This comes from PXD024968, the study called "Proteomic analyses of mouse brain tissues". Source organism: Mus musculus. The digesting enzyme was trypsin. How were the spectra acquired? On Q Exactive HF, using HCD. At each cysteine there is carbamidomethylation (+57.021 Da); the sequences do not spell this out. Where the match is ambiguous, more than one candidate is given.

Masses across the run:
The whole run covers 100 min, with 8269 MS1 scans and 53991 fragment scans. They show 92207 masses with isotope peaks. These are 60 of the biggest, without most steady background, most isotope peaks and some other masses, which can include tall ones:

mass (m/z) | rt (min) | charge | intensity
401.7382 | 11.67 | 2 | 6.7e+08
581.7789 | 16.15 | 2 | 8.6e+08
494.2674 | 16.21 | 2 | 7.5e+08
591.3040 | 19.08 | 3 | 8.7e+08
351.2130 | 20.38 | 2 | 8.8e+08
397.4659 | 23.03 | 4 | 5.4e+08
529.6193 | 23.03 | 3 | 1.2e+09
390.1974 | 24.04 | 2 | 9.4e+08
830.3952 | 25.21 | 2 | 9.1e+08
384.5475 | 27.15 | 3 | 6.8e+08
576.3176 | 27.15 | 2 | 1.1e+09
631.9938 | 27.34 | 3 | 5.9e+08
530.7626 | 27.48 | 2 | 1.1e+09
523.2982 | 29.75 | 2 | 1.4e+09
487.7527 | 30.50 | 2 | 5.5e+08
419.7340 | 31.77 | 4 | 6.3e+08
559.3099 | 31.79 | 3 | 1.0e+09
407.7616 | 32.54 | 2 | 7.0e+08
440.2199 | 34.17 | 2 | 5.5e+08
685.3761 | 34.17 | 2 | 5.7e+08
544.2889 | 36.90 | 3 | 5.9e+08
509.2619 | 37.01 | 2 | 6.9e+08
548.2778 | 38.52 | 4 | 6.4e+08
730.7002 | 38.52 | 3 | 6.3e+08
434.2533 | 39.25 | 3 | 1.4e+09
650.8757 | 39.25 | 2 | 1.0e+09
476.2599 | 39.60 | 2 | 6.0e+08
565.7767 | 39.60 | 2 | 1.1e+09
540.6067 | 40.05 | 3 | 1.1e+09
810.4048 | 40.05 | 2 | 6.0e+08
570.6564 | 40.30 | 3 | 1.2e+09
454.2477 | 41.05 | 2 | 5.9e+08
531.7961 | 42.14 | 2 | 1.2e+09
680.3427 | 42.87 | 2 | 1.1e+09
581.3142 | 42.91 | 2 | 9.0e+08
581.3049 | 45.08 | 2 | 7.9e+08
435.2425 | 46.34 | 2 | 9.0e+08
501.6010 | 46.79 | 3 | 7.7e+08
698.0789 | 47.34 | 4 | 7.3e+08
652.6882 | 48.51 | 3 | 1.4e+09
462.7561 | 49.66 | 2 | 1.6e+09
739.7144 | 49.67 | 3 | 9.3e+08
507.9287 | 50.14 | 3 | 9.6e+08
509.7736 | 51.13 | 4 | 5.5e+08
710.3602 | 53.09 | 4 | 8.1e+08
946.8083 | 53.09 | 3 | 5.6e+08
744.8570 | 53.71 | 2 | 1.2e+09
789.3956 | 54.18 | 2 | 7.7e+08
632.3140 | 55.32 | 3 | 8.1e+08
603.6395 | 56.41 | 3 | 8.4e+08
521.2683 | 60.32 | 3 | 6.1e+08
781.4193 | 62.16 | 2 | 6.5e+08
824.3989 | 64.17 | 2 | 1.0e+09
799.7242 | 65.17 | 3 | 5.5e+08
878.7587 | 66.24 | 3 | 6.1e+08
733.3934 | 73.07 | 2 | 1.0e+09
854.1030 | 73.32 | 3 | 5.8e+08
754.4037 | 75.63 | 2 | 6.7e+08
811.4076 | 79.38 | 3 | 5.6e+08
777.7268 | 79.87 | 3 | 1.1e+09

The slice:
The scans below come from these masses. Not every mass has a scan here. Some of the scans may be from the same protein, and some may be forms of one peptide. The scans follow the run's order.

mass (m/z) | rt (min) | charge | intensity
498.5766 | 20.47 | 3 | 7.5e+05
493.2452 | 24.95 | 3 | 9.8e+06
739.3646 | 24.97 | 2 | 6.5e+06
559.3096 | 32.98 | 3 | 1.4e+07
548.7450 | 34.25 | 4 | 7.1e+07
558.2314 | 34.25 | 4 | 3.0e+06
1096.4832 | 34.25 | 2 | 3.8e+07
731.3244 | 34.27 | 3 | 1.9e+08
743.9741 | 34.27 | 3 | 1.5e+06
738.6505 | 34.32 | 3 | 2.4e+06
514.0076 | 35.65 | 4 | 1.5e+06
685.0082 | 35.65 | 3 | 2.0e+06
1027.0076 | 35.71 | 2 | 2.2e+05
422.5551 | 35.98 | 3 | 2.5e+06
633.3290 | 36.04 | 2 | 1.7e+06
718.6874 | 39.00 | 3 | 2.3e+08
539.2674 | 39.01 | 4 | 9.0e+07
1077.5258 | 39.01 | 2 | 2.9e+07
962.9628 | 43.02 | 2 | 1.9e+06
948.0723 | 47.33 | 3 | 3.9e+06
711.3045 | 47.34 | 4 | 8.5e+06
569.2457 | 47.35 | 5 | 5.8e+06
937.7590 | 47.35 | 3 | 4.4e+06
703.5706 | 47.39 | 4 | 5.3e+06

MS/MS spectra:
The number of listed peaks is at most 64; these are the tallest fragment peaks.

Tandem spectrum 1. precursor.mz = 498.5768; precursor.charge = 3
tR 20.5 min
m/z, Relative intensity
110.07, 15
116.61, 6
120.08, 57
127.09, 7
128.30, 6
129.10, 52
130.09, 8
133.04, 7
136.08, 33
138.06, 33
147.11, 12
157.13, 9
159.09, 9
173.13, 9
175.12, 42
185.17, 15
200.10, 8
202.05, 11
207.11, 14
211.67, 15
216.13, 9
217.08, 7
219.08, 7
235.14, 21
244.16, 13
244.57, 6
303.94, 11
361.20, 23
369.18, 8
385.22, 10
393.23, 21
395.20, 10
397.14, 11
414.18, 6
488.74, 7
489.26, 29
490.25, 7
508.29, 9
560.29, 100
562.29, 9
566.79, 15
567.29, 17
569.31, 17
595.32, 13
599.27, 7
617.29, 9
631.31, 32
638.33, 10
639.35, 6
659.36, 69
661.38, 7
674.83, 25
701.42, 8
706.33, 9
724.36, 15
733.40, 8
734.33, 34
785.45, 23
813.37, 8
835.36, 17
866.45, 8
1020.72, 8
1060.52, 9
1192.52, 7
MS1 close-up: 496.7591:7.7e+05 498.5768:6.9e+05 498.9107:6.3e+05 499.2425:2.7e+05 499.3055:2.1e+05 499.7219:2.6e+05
Fragment annotation: immonium W at 159.09, y1 at 175.12, b2 at 219.08, y2 at 361.20, y3 at 489.26, y4 at 560.29, y11^2 at 638.33, y5 at 659.36, b7 at 706.33, b8 at 835.36, y9 at 1060.52
Potential peptides:
  AM[Oxidation]SKANSEVAQWR | near certain, 99%
Source protein: Myosin-4 (Myh4, Q5SX39) (or a close relative)

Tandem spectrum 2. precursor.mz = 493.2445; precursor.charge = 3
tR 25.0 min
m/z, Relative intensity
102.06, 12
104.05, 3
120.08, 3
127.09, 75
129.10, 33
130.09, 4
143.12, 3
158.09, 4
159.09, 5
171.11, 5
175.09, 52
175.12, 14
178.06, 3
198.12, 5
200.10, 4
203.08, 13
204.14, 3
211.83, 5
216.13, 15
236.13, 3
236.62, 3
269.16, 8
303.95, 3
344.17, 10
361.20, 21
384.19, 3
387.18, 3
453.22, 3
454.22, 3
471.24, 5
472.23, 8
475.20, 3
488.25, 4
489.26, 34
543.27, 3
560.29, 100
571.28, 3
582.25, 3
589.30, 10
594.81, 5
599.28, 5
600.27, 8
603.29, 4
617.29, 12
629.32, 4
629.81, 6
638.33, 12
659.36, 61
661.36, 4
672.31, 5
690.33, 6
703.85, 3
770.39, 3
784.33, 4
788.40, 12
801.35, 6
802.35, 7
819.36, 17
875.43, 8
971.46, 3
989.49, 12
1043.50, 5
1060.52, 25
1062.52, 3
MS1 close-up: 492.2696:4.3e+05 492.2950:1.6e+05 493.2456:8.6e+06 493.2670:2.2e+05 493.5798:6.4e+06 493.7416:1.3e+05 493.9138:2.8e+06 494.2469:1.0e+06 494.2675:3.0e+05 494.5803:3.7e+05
Compared with scan 1, the neutral mass is about 16.00 Da lighter. The peaks in common include that scan's y1, y2, y4, y5, y9 and y11^2. Shifted by that mass: that scan's b2 to 203.08, b7 to 690.33, b8 to 819.36.
Fragment annotation: immonium E at 102.06, immonium M at 104.05, int VA-28 at 143.12, y1-17 at 158.09, immonium W at 159.09, int VA at 171.11, a2 at 175.09, y1 at 175.12, int SK-18 at 198.12, int AQ at 200.10, b2 at 203.08, int SK at 216.13, b5-18^2 at 236.13, b5-17^2 at 236.62, y2-17 at 344.17, y2 at 361.20, b5-18 at 471.24, b5-17 at 472.23, b5 at 489.26, y4-17 at 543.27, y4 at 560.29, y10^2 at 594.81, b6 at 603.29, y11-18^2 at 629.32, y11-17^2 at 629.81, y11^2 at 638.33, y5 at 659.36, b7-18 at 672.31, b7 at 690.33, y12^2 at 703.85, y6-18 at 770.39, y6 at 788.40, b8-18 at 801.35, b8-17 at 802.35, b8 at 819.36, y7 at 875.43, b10-18 at 971.46, b10 at 989.49, y9-17 at 1043.50, y9 at 1060.52
Potential peptides:
  AMSKANSEVAQWR | near certain, 99%
Source protein: Myosin-4 (Myh4, Q5SX39) (or a close relative)

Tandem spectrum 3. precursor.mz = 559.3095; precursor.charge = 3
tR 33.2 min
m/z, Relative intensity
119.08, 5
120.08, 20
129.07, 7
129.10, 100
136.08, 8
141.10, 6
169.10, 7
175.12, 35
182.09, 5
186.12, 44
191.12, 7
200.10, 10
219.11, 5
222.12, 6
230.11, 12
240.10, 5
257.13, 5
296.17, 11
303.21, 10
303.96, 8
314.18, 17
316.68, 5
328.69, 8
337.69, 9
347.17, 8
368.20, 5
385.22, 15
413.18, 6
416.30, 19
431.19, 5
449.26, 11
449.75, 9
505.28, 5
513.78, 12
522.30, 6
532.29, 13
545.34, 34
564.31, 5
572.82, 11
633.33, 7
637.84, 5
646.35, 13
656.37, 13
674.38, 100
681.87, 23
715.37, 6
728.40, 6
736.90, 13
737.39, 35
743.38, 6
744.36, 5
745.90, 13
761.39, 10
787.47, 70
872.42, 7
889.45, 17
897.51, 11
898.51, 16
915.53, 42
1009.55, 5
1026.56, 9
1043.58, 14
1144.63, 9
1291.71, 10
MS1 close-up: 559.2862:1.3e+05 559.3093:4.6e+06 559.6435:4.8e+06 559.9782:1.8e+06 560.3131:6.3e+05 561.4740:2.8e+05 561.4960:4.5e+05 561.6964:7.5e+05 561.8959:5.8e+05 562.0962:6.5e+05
Fragment annotation: immonium F at 120.08, b2-17 at 169.10, y1 at 175.12, b2 at 186.12, int AF-28 at 191.12, int QA at 200.10, int AF at 219.11, int TQ at 230.11, int QQ at 257.13, b3-18 at 296.17, y2 at 303.21, b3 at 314.18, y5-18^2 at 328.69, y5^2 at 337.69, int QAF at 347.17, b4-17 at 368.20, b4 at 385.22, y3 at 416.30, y7-18^2 at 449.26, y7-17^2 at 449.75, y8-17^2 at 513.78, y8^2 at 522.30, b5 at 532.29, y4 at 545.34, y9-17^2 at 564.31, y9^2 at 572.82, b6 at 633.33, y10-17^2 at 637.84, y10^2 at 646.35, y5-18 at 656.37, y5 at 674.38, y11^2 at 681.87, y12-18^2 at 736.90, y12-17^2 at 737.39, b7-18 at 743.38, b7-17 at 744.36, y12^2 at 745.90, b7 at 761.39, y6 at 787.47, b8-17 at 872.42, b8 at 889.45, y7-18 at 897.51, y7-17 at 898.51, y7 at 915.53, y8-17 at 1026.56, y8 at 1043.58, y9 at 1144.63, y10 at 1291.71
Potential peptides:
  GKQAFTQQIEELKR | near certain, 99%
Source protein: Myosin-4 (Myh4, Q5SX39) (or a close relative)

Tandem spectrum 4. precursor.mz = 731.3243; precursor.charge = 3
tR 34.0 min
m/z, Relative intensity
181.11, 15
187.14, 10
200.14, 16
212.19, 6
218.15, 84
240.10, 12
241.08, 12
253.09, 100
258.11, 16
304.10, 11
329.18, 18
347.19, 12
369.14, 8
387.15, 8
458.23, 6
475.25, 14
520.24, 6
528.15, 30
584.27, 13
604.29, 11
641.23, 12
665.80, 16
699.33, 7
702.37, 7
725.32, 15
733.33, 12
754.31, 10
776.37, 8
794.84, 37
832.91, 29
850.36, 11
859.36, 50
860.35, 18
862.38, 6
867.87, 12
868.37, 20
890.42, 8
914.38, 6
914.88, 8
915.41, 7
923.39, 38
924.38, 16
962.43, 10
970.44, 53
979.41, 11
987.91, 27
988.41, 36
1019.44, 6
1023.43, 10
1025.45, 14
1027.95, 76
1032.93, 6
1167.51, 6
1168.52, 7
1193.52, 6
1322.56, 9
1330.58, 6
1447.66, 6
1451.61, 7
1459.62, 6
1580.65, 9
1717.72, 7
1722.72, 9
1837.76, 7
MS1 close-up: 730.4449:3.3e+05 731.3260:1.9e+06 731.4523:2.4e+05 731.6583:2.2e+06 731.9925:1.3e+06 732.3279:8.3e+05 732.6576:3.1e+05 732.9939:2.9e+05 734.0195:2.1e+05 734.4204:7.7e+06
Fragment annotation: y2-18 at 200.14, y2 at 218.15, int EQ-18 at 240.10, b2 at 253.09, int EQ at 258.11, y3-18 at 329.18, y3 at 347.19, int EEQ-18 at 369.14, int EEQ at 387.15, y4-17 at 458.23, y4 at 475.25, b8^2 at 520.24, b4 at 528.15, b9^2 at 584.27, y5 at 604.29, b5 at 641.23, b10^2 at 665.80, precursor-18^3 at 725.32, y6 at 733.33, b6 at 754.31, y12^2 at 776.37, b12^2 at 794.84, y13^2 at 832.91, b13-18^2 at 850.36, b13^2 at 859.36, y7 at 862.38, y14^2 at 890.42, b14-18^2 at 914.38, b14-17^2 at 914.88, b14^2 at 923.39, y15^2 at 970.44, b15-17^2 at 979.41, b15^2 at 987.91, b15^2 isotope at 988.41, y16-17^2 at 1019.44, b16^2 at 1023.43, y8 at 1025.45, y16^2 at 1027.95, b9 at 1167.51, b9 isotope at 1168.52, b10 at 1330.58, b11 at 1459.62, b13 at 1717.72
Potential peptides:
  HDCDLLREQYEEEQEAK | near certain, 99%
Source protein: Myosin-4 (Myh4, Q5SX39) (or a close relative)

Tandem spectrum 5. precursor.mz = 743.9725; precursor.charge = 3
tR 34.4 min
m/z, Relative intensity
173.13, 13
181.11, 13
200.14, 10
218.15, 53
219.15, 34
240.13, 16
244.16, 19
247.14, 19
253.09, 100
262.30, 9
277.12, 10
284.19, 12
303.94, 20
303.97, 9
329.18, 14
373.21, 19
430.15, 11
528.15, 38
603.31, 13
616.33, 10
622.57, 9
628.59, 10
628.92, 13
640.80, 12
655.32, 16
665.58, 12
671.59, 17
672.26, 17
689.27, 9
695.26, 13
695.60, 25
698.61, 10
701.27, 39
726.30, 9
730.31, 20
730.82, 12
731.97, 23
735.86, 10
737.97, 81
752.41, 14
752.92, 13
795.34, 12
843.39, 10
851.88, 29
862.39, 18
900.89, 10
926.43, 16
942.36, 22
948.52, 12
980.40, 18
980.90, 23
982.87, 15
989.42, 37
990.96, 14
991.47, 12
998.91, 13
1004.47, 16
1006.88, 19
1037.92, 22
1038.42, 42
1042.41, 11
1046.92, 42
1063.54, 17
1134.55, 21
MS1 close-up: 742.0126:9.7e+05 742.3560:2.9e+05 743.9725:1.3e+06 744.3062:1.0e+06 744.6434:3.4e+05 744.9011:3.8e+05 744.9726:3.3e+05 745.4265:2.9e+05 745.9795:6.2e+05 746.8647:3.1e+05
Against scan 4, the neutral mass is about 37.94 Da heavier. Recurring here: scan 4's b2, b4 and y2. Moved by the same mass, divided by the ion's charge: that scan's b14^2 to 942.36, b15^2 to 1006.88, b16^2 to 1042.41, y12^2 to 795.34, y13^2 to 851.88.
Fragment annotation: y2-18 at 200.14, y2 at 218.15, b2 at 253.09, y3-18 at 329.18, b4 at 528.15, b11^2 at 730.31, precursor-18^3 at 737.97, y12^2 at 795.34, y13-17^2 at 843.39, y13^2 at 851.88, y14-17^2 at 900.89, b14^2 at 942.36, y15-18^2 at 980.40, y15-17^2 at 980.90, y15^2 at 989.42, b15^2 at 1006.88, y16-18^2 at 1037.92, y16-17^2 at 1038.42, b16^2 at 1042.41, y16^2 at 1046.92
Potential peptides:
  HDCDLLREQYEEEQEAK, carrying a calcium ion in place of two protons (+37.947 Da) at an undetermined site | very likely, 90%
Source protein: Myosin-4 (Myh4, Q5SX39) (or a close relative)

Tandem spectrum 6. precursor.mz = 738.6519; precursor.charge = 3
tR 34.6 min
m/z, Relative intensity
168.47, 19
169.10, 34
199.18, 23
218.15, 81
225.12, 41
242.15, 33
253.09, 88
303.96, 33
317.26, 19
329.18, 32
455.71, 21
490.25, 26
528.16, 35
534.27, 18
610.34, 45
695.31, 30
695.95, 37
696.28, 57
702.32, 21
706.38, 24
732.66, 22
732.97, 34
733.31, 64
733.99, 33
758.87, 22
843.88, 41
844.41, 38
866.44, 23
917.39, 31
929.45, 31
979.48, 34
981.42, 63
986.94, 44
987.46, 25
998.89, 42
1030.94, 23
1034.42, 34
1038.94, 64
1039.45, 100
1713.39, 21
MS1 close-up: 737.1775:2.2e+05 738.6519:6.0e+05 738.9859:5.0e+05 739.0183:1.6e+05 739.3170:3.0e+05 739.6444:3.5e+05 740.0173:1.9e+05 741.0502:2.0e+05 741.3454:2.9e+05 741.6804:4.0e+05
Fragment annotation: y2 at 218.15, b2 at 253.09, y3-18 at 329.18, b7^2 at 455.71, b4 at 528.16, precursor-18^3 at 732.66, precursor-17^3 at 732.97, precursor-17^3 isotope at 733.31, y13^2 at 843.88, y15^2 at 981.42, b15^2 at 998.89, b16^2 at 1034.42, y16^2 at 1038.94, b8 at 1039.45
Potential peptides:
  HDCDLLREQYEEEQEAK, carrying a sodium ion in place of a proton (+21.982 Da) at an undetermined site | toss-up, 40%
Source protein: Myosin-4 (Myh4, Q5SX39) (or a close relative), if the peptide is right

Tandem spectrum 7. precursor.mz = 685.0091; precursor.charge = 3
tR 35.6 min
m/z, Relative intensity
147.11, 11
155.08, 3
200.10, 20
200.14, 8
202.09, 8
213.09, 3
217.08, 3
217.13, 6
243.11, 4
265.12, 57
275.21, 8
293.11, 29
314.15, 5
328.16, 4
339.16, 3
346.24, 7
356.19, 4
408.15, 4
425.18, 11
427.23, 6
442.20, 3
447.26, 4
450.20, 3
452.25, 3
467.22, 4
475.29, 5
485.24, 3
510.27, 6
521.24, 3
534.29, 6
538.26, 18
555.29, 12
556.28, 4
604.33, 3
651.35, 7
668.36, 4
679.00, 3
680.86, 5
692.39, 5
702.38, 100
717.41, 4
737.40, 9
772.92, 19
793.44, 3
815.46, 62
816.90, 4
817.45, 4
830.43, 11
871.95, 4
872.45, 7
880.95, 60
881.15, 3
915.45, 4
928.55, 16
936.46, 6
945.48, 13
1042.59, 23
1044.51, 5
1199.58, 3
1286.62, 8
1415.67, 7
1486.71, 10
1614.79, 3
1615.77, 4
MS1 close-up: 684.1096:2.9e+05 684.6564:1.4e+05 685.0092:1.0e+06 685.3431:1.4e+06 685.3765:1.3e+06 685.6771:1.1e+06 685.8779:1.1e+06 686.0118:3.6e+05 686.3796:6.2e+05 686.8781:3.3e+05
Fragment annotation: y1 at 147.11, a2 at 265.12, y2 at 275.21, b2 at 293.11, y3 at 346.24, y4 at 475.29, y5 at 604.33, precursor-18^3 at 679.00, y11^2 at 680.86, y6 at 717.41, y12^2 at 737.40, y13^2 at 772.92, y14^2 at 830.43, y15-18^2 at 871.95, y15-17^2 at 872.45, y15^2 at 880.95, y16-18^2 at 936.46, y16^2 at 945.48
Potential peptides:
  YETDAIQRTEELEEAKK | near certain, 99%
Source protein: Myosin-4 (Myh4, Q5SX39) (or a close relative)
Probably mixed in: GAAQNIIPASTGAAK, 2+, precursor 685.37. Ions: b3 at 200.10, b4 at 328.16, b5 at 442.20, y5 at 447.26, y6 at 534.29, b6 at 555.29, y8 at 702.38, y9 at 815.46, y10 at 928.55, y11 at 1042.59

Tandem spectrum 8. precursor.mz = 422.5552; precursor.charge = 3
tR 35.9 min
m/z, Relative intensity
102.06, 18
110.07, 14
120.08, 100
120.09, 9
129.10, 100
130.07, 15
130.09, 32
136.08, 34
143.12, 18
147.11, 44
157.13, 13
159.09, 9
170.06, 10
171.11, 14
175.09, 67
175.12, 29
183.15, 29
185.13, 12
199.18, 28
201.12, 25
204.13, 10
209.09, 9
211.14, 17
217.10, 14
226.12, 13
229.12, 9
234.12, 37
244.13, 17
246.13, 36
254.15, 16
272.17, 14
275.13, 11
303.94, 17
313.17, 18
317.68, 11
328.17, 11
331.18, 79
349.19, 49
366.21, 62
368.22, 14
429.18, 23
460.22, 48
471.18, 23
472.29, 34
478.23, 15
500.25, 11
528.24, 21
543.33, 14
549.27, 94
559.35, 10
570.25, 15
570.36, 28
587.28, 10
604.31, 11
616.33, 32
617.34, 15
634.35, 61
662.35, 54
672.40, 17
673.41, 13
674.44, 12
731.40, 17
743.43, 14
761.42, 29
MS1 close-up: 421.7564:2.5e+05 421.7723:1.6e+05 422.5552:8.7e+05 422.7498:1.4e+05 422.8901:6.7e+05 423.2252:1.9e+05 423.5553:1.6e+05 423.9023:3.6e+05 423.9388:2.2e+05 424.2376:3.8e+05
Fragment annotation: immonium E at 102.06, immonium F at 120.08, y1-18 at 129.10, y1-17 at 130.09, y1 at 147.11, immonium W at 159.09, a2 at 234.12, y4^2 at 275.13, y2-18 at 331.18, y2 at 349.19, y3-18 at 460.22, y3 at 478.23, y4 at 549.27, b5-17 at 587.28, b5 at 604.31, y5 at 662.35, y6 at 761.42
Potential peptides:
  NFDKVLAEW[Oxidation]K | very likely, 90%
Source protein: Myosin-4 (Myh4, Q5SX39) (or a close relative)

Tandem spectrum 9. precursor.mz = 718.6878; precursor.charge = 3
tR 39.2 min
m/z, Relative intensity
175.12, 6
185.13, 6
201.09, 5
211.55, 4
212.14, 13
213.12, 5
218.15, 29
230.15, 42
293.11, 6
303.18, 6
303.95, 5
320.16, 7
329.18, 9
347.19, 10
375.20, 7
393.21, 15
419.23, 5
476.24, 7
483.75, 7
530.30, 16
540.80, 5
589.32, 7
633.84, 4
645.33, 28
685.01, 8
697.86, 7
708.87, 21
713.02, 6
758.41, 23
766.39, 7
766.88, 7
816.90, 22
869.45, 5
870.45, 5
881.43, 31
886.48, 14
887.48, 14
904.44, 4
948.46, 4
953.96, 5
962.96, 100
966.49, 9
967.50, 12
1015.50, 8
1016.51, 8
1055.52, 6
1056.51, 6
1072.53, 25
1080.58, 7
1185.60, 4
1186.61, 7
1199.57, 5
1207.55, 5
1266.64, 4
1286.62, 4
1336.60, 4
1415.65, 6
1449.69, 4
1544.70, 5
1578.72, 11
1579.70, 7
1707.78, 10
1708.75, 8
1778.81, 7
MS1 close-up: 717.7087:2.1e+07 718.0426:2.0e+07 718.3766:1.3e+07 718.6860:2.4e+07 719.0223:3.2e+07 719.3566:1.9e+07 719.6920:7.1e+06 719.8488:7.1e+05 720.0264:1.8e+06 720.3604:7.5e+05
Fragment annotation: int AI at 185.13, int EA at 201.09, b2-18 at 212.14, b2-17 at 213.12, y2 at 218.15, b2 at 230.15, int YE at 293.11, y3-18 at 329.18, y3 at 347.19, b3-18 at 375.20, b3 at 393.21, y4 at 476.24, y5 at 589.32, b11-18^2 at 645.33, y17^3 at 685.01, y12^2 at 708.87, precursor-17^3 at 713.02, y13^2 at 766.39, y14^2 at 816.90, y15^2 at 881.43, b15^2 at 904.44, y8 at 948.46, y16-18^2 at 953.96, y16^2 at 962.96
Potential peptides:
  TKYETDAIQRTEELEEAK | near certain, 99%
Source protein: Myosin-4 (Myh4, Q5SX39) (or a close relative)
Probably mixed in: KKHADSVAELGEQIDNLQR, 3+, precursor 717.71. Ions: y1 at 175.12, y2 at 303.18, y4 at 530.30, y6 at 758.41, y7 at 886.48, b9 at 966.49, y9 at 1072.53

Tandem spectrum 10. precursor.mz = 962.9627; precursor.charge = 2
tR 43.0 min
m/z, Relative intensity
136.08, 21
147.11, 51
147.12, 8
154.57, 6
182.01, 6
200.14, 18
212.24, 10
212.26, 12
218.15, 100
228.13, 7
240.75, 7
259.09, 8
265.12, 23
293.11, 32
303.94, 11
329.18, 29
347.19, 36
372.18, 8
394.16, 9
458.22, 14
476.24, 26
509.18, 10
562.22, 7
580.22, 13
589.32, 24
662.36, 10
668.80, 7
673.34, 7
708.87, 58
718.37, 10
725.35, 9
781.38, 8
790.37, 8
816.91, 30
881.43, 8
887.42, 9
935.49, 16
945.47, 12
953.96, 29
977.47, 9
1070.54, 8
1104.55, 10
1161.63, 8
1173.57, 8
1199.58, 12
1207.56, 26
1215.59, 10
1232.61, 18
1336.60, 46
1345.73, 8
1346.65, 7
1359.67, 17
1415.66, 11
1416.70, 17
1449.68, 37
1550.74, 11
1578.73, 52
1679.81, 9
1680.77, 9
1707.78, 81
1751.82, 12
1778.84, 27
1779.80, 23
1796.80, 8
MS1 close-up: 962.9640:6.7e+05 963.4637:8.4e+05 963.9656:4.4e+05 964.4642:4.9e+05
Compared with scan 7, the neutral mass is about 128.09 Da lighter. The peaks in common include that scan's b2 and y1. Moved by the same mass, divided by the ion's charge: scan 7's y3 to 218.15 (y2 here), y4 to 347.19 (y3 here), y5 to 476.24 (y4 here), y6 to 589.32 (y5 here), y13^2 to 708.87 (y12^2 here).
Fragment annotation: immonium Y at 136.08, y1 at 147.11, y2-18 at 200.14, y2 at 218.15, int EE at 259.09, a2 at 265.12, b2 at 293.11, y3-18 at 329.18, y3 at 347.19, int EEL at 372.18, b3 at 394.16, y4-18 at 458.22, y4 at 476.24, b4 at 509.18, b5-18 at 562.22, b5 at 580.22, y5 at 589.32, b11^2 at 668.80, y12^2 at 708.87, y6 at 718.37, b12^2 at 725.35, y14^2 at 816.91, y15^2 at 881.43, precursor-18^2 at 953.96, b8 at 977.47, y9 at 1104.55, b10 at 1207.56, y10-17 at 1215.59, y10 at 1232.61, b11 at 1336.60, b12 at 1449.68, a13 at 1550.74, b13 at 1578.73, b14 at 1707.78
Potential peptides:
  YETDAIQRTEELEEAK | near certain, 99%
Source protein: Myosin-4 (Myh4, Q5SX39) (or a close relative)

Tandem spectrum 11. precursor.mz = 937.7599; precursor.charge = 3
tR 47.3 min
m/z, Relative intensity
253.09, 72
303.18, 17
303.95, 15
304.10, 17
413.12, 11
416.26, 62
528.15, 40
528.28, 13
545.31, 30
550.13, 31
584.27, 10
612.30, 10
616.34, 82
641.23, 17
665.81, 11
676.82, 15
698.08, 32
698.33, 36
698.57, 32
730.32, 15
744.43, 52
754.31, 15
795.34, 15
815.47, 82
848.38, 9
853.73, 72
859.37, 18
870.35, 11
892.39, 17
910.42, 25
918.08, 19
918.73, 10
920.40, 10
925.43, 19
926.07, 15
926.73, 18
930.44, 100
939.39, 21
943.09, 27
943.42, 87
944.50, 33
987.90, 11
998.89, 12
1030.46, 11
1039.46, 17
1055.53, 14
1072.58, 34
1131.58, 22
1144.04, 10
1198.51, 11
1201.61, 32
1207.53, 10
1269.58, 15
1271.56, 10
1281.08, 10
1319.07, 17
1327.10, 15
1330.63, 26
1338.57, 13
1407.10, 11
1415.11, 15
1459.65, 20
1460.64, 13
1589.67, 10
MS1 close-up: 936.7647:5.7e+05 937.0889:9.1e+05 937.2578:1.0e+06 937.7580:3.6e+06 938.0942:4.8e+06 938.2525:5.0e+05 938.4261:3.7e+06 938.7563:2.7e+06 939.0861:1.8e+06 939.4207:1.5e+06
Compared with scan 4, this peptide measures about 619.31 Da heavier. Shared peaks include scan 4's b2, b4, b5, b6, b9^2 and b10^2.
Fragment annotation: b2 at 253.09, y2 at 303.18, b3 at 413.12, y3 at 416.26, b4 at 528.15, y4-17 at 528.28, y4 at 545.31, b9^2 at 584.27, y10^2 at 612.30, y5 at 616.34, b5 at 641.23, b10^2 at 665.81, y11^2 at 676.82, b11^2 at 730.32, y6 at 744.43, b6 at 754.31, y7 at 815.47, y20^3 at 853.73, b13^2 at 870.35, b7-18 at 892.39, b7 at 910.42, y8 at 944.50, b15^2 at 998.89, b8 at 1039.46, y9-17 at 1055.53, y9 at 1072.58, b19^2 at 1198.51, y20-17^2 at 1271.56, b21^2 at 1319.07, b11 at 1459.65
Potential peptides:
  HDCDLLREQYEEEQEAKAELQR plus a sodium ion in place of a proton (+21.982 Da), site not determined | very likely, 90%
Source protein: Myosin-4 (Myh4, Q5SX39) (or a close relative)

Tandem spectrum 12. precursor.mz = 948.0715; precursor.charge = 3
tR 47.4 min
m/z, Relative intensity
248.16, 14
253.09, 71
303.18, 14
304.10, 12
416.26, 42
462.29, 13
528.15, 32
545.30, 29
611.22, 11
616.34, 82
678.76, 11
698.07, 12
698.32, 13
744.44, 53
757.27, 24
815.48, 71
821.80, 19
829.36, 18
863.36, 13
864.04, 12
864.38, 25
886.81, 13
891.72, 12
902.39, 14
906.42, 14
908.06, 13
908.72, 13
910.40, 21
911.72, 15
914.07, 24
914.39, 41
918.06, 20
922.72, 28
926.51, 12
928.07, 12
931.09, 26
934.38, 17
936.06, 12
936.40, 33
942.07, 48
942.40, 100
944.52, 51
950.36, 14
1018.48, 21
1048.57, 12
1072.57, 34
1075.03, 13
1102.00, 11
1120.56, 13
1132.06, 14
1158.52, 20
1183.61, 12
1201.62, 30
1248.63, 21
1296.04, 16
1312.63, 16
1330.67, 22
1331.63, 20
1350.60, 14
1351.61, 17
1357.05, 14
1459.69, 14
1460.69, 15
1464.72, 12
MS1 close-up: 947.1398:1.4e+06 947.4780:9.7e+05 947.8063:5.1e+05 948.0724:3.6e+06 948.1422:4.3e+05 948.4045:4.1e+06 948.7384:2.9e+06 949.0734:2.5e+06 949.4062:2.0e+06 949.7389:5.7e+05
Compared with scan 11, the neutral mass is about 30.93 Da heavier. Shared peaks include scan 11's y2, y3, y4, y5, y6, y7, y8 and y9. Moved by the same mass, divided by the ion's charge: scan 11's y20^3 to 864.04.
Fragment annotation: b2 at 253.09, y2 at 303.18, y3 at 416.26, b4 at 528.15, y4 at 545.30, y5 at 616.34, y6 at 744.44, y7 at 815.48, y20^3 at 864.04, y20^3 isotope at 864.38, y21^3 at 902.39, b7 at 910.40, y8-18 at 926.51, precursor-18^3 at 942.07, precursor-17^3 at 942.40, y8 at 944.52, y9 at 1072.57, y10-18 at 1183.61, y10 at 1201.62, y11-18 at 1312.63, y11 at 1330.67, y12 at 1459.69, y12 isotope at 1460.69
Potential peptides:
  HDCDLLREQYEEEQEAKAELQR + an iron(III) ion in place of three protons (+52.911 Da) (site open) | very likely, 90%
Source protein: Myosin-4 (Myh4, Q5SX39) (or a close relative)

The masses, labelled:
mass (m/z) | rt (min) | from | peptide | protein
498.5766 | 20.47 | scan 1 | AM[Oxidation]SKANSEVAQWR | Myh4 (or a close relative)
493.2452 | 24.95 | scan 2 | AMSKANSEVAQWR | Myh4 (or a close relative)
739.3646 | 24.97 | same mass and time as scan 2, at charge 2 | AMSKANSEVAQWR | Myh4 (or a close relative)
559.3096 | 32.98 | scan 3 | GKQAFTQQIEELKR | Myh4 (or a close relative)
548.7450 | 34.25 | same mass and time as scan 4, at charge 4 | HDCDLLREQYEEEQEAK | Myh4 (or a close relative)
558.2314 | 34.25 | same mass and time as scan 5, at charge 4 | HDCDLLREQYEEEQEAK + a calcium ion in place of two protons (+37.947 Da) (site open) | Myh4 (or a close relative)
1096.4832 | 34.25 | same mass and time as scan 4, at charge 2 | HDCDLLREQYEEEQEAK | Myh4 (or a close relative)
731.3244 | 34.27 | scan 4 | HDCDLLREQYEEEQEAK | Myh4 (or a close relative)
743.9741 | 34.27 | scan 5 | HDCDLLREQYEEEQEAK with a calcium ion in place of two protons (+37.947 Da); the site is not settled | Myh4 (or a close relative)
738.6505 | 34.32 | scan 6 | HDCDLLREQYEEEQEAK with a sodium ion in place of a proton (+21.982 Da) (unlocalised) (only a guess) | Myh4 (or a close relative), if the peptide is right
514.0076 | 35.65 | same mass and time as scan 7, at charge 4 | YETDAIQRTEELEEAKK | Myh4 (or a close relative)
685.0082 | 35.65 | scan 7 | YETDAIQRTEELEEAKK | Myh4 (or a close relative)
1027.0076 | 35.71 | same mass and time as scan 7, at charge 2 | YETDAIQRTEELEEAKK | Myh4 (or a close relative)
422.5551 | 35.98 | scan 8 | NFDKVLAEW[Oxidation]K | Myh4 (or a close relative)
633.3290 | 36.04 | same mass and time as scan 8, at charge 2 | NFDKVLAEW[Oxidation]K | Myh4 (or a close relative)
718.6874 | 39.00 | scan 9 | TKYETDAIQRTEELEEAK | Myh4 (or a close relative)
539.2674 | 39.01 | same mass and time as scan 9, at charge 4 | TKYETDAIQRTEELEEAK | Myh4 (or a close relative)
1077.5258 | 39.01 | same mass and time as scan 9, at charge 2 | TKYETDAIQRTEELEEAK | Myh4 (or a close relative)
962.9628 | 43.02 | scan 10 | YETDAIQRTEELEEAK | Myh4 (or a close relative)
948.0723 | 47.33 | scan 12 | HDCDLLREQYEEEQEAKAELQR, carrying an iron(III) ion in place of three protons (+52.911 Da) at an undetermined site | Myh4 (or a close relative)
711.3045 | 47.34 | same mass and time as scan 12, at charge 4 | HDCDLLREQYEEEQEAKAELQR + an iron(III) ion in place of three protons (+52.911 Da) (site open) | Myh4 (or a close relative)
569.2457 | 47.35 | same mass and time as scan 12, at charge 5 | HDCDLLREQYEEEQEAKAELQR and an iron(III) ion in place of three protons (+52.911 Da), position not fixed by the fragments | Myh4 (or a close relative)
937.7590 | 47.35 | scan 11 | HDCDLLREQYEEEQEAKAELQR plus a sodium ion in place of a proton (+21.982 Da), site not determined | Myh4 (or a close relative)
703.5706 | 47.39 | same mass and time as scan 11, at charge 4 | HDCDLLREQYEEEQEAKAELQR, carrying a sodium ion in place of a proton (+21.982 Da) at an undetermined site | Myh4 (or a close relative)

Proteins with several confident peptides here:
- Scans 1, 2, 3, 4, 5, 7, 8, 9, 10, 11 and 12: 8 peptides of Myosin-4 (Myh4, Q5SX39). These scans cover residues 1308-1321, 1342-1395 and 1452-1461 of its 1939 residues. Each could also come from a close relative. Scan 6 may belong here too.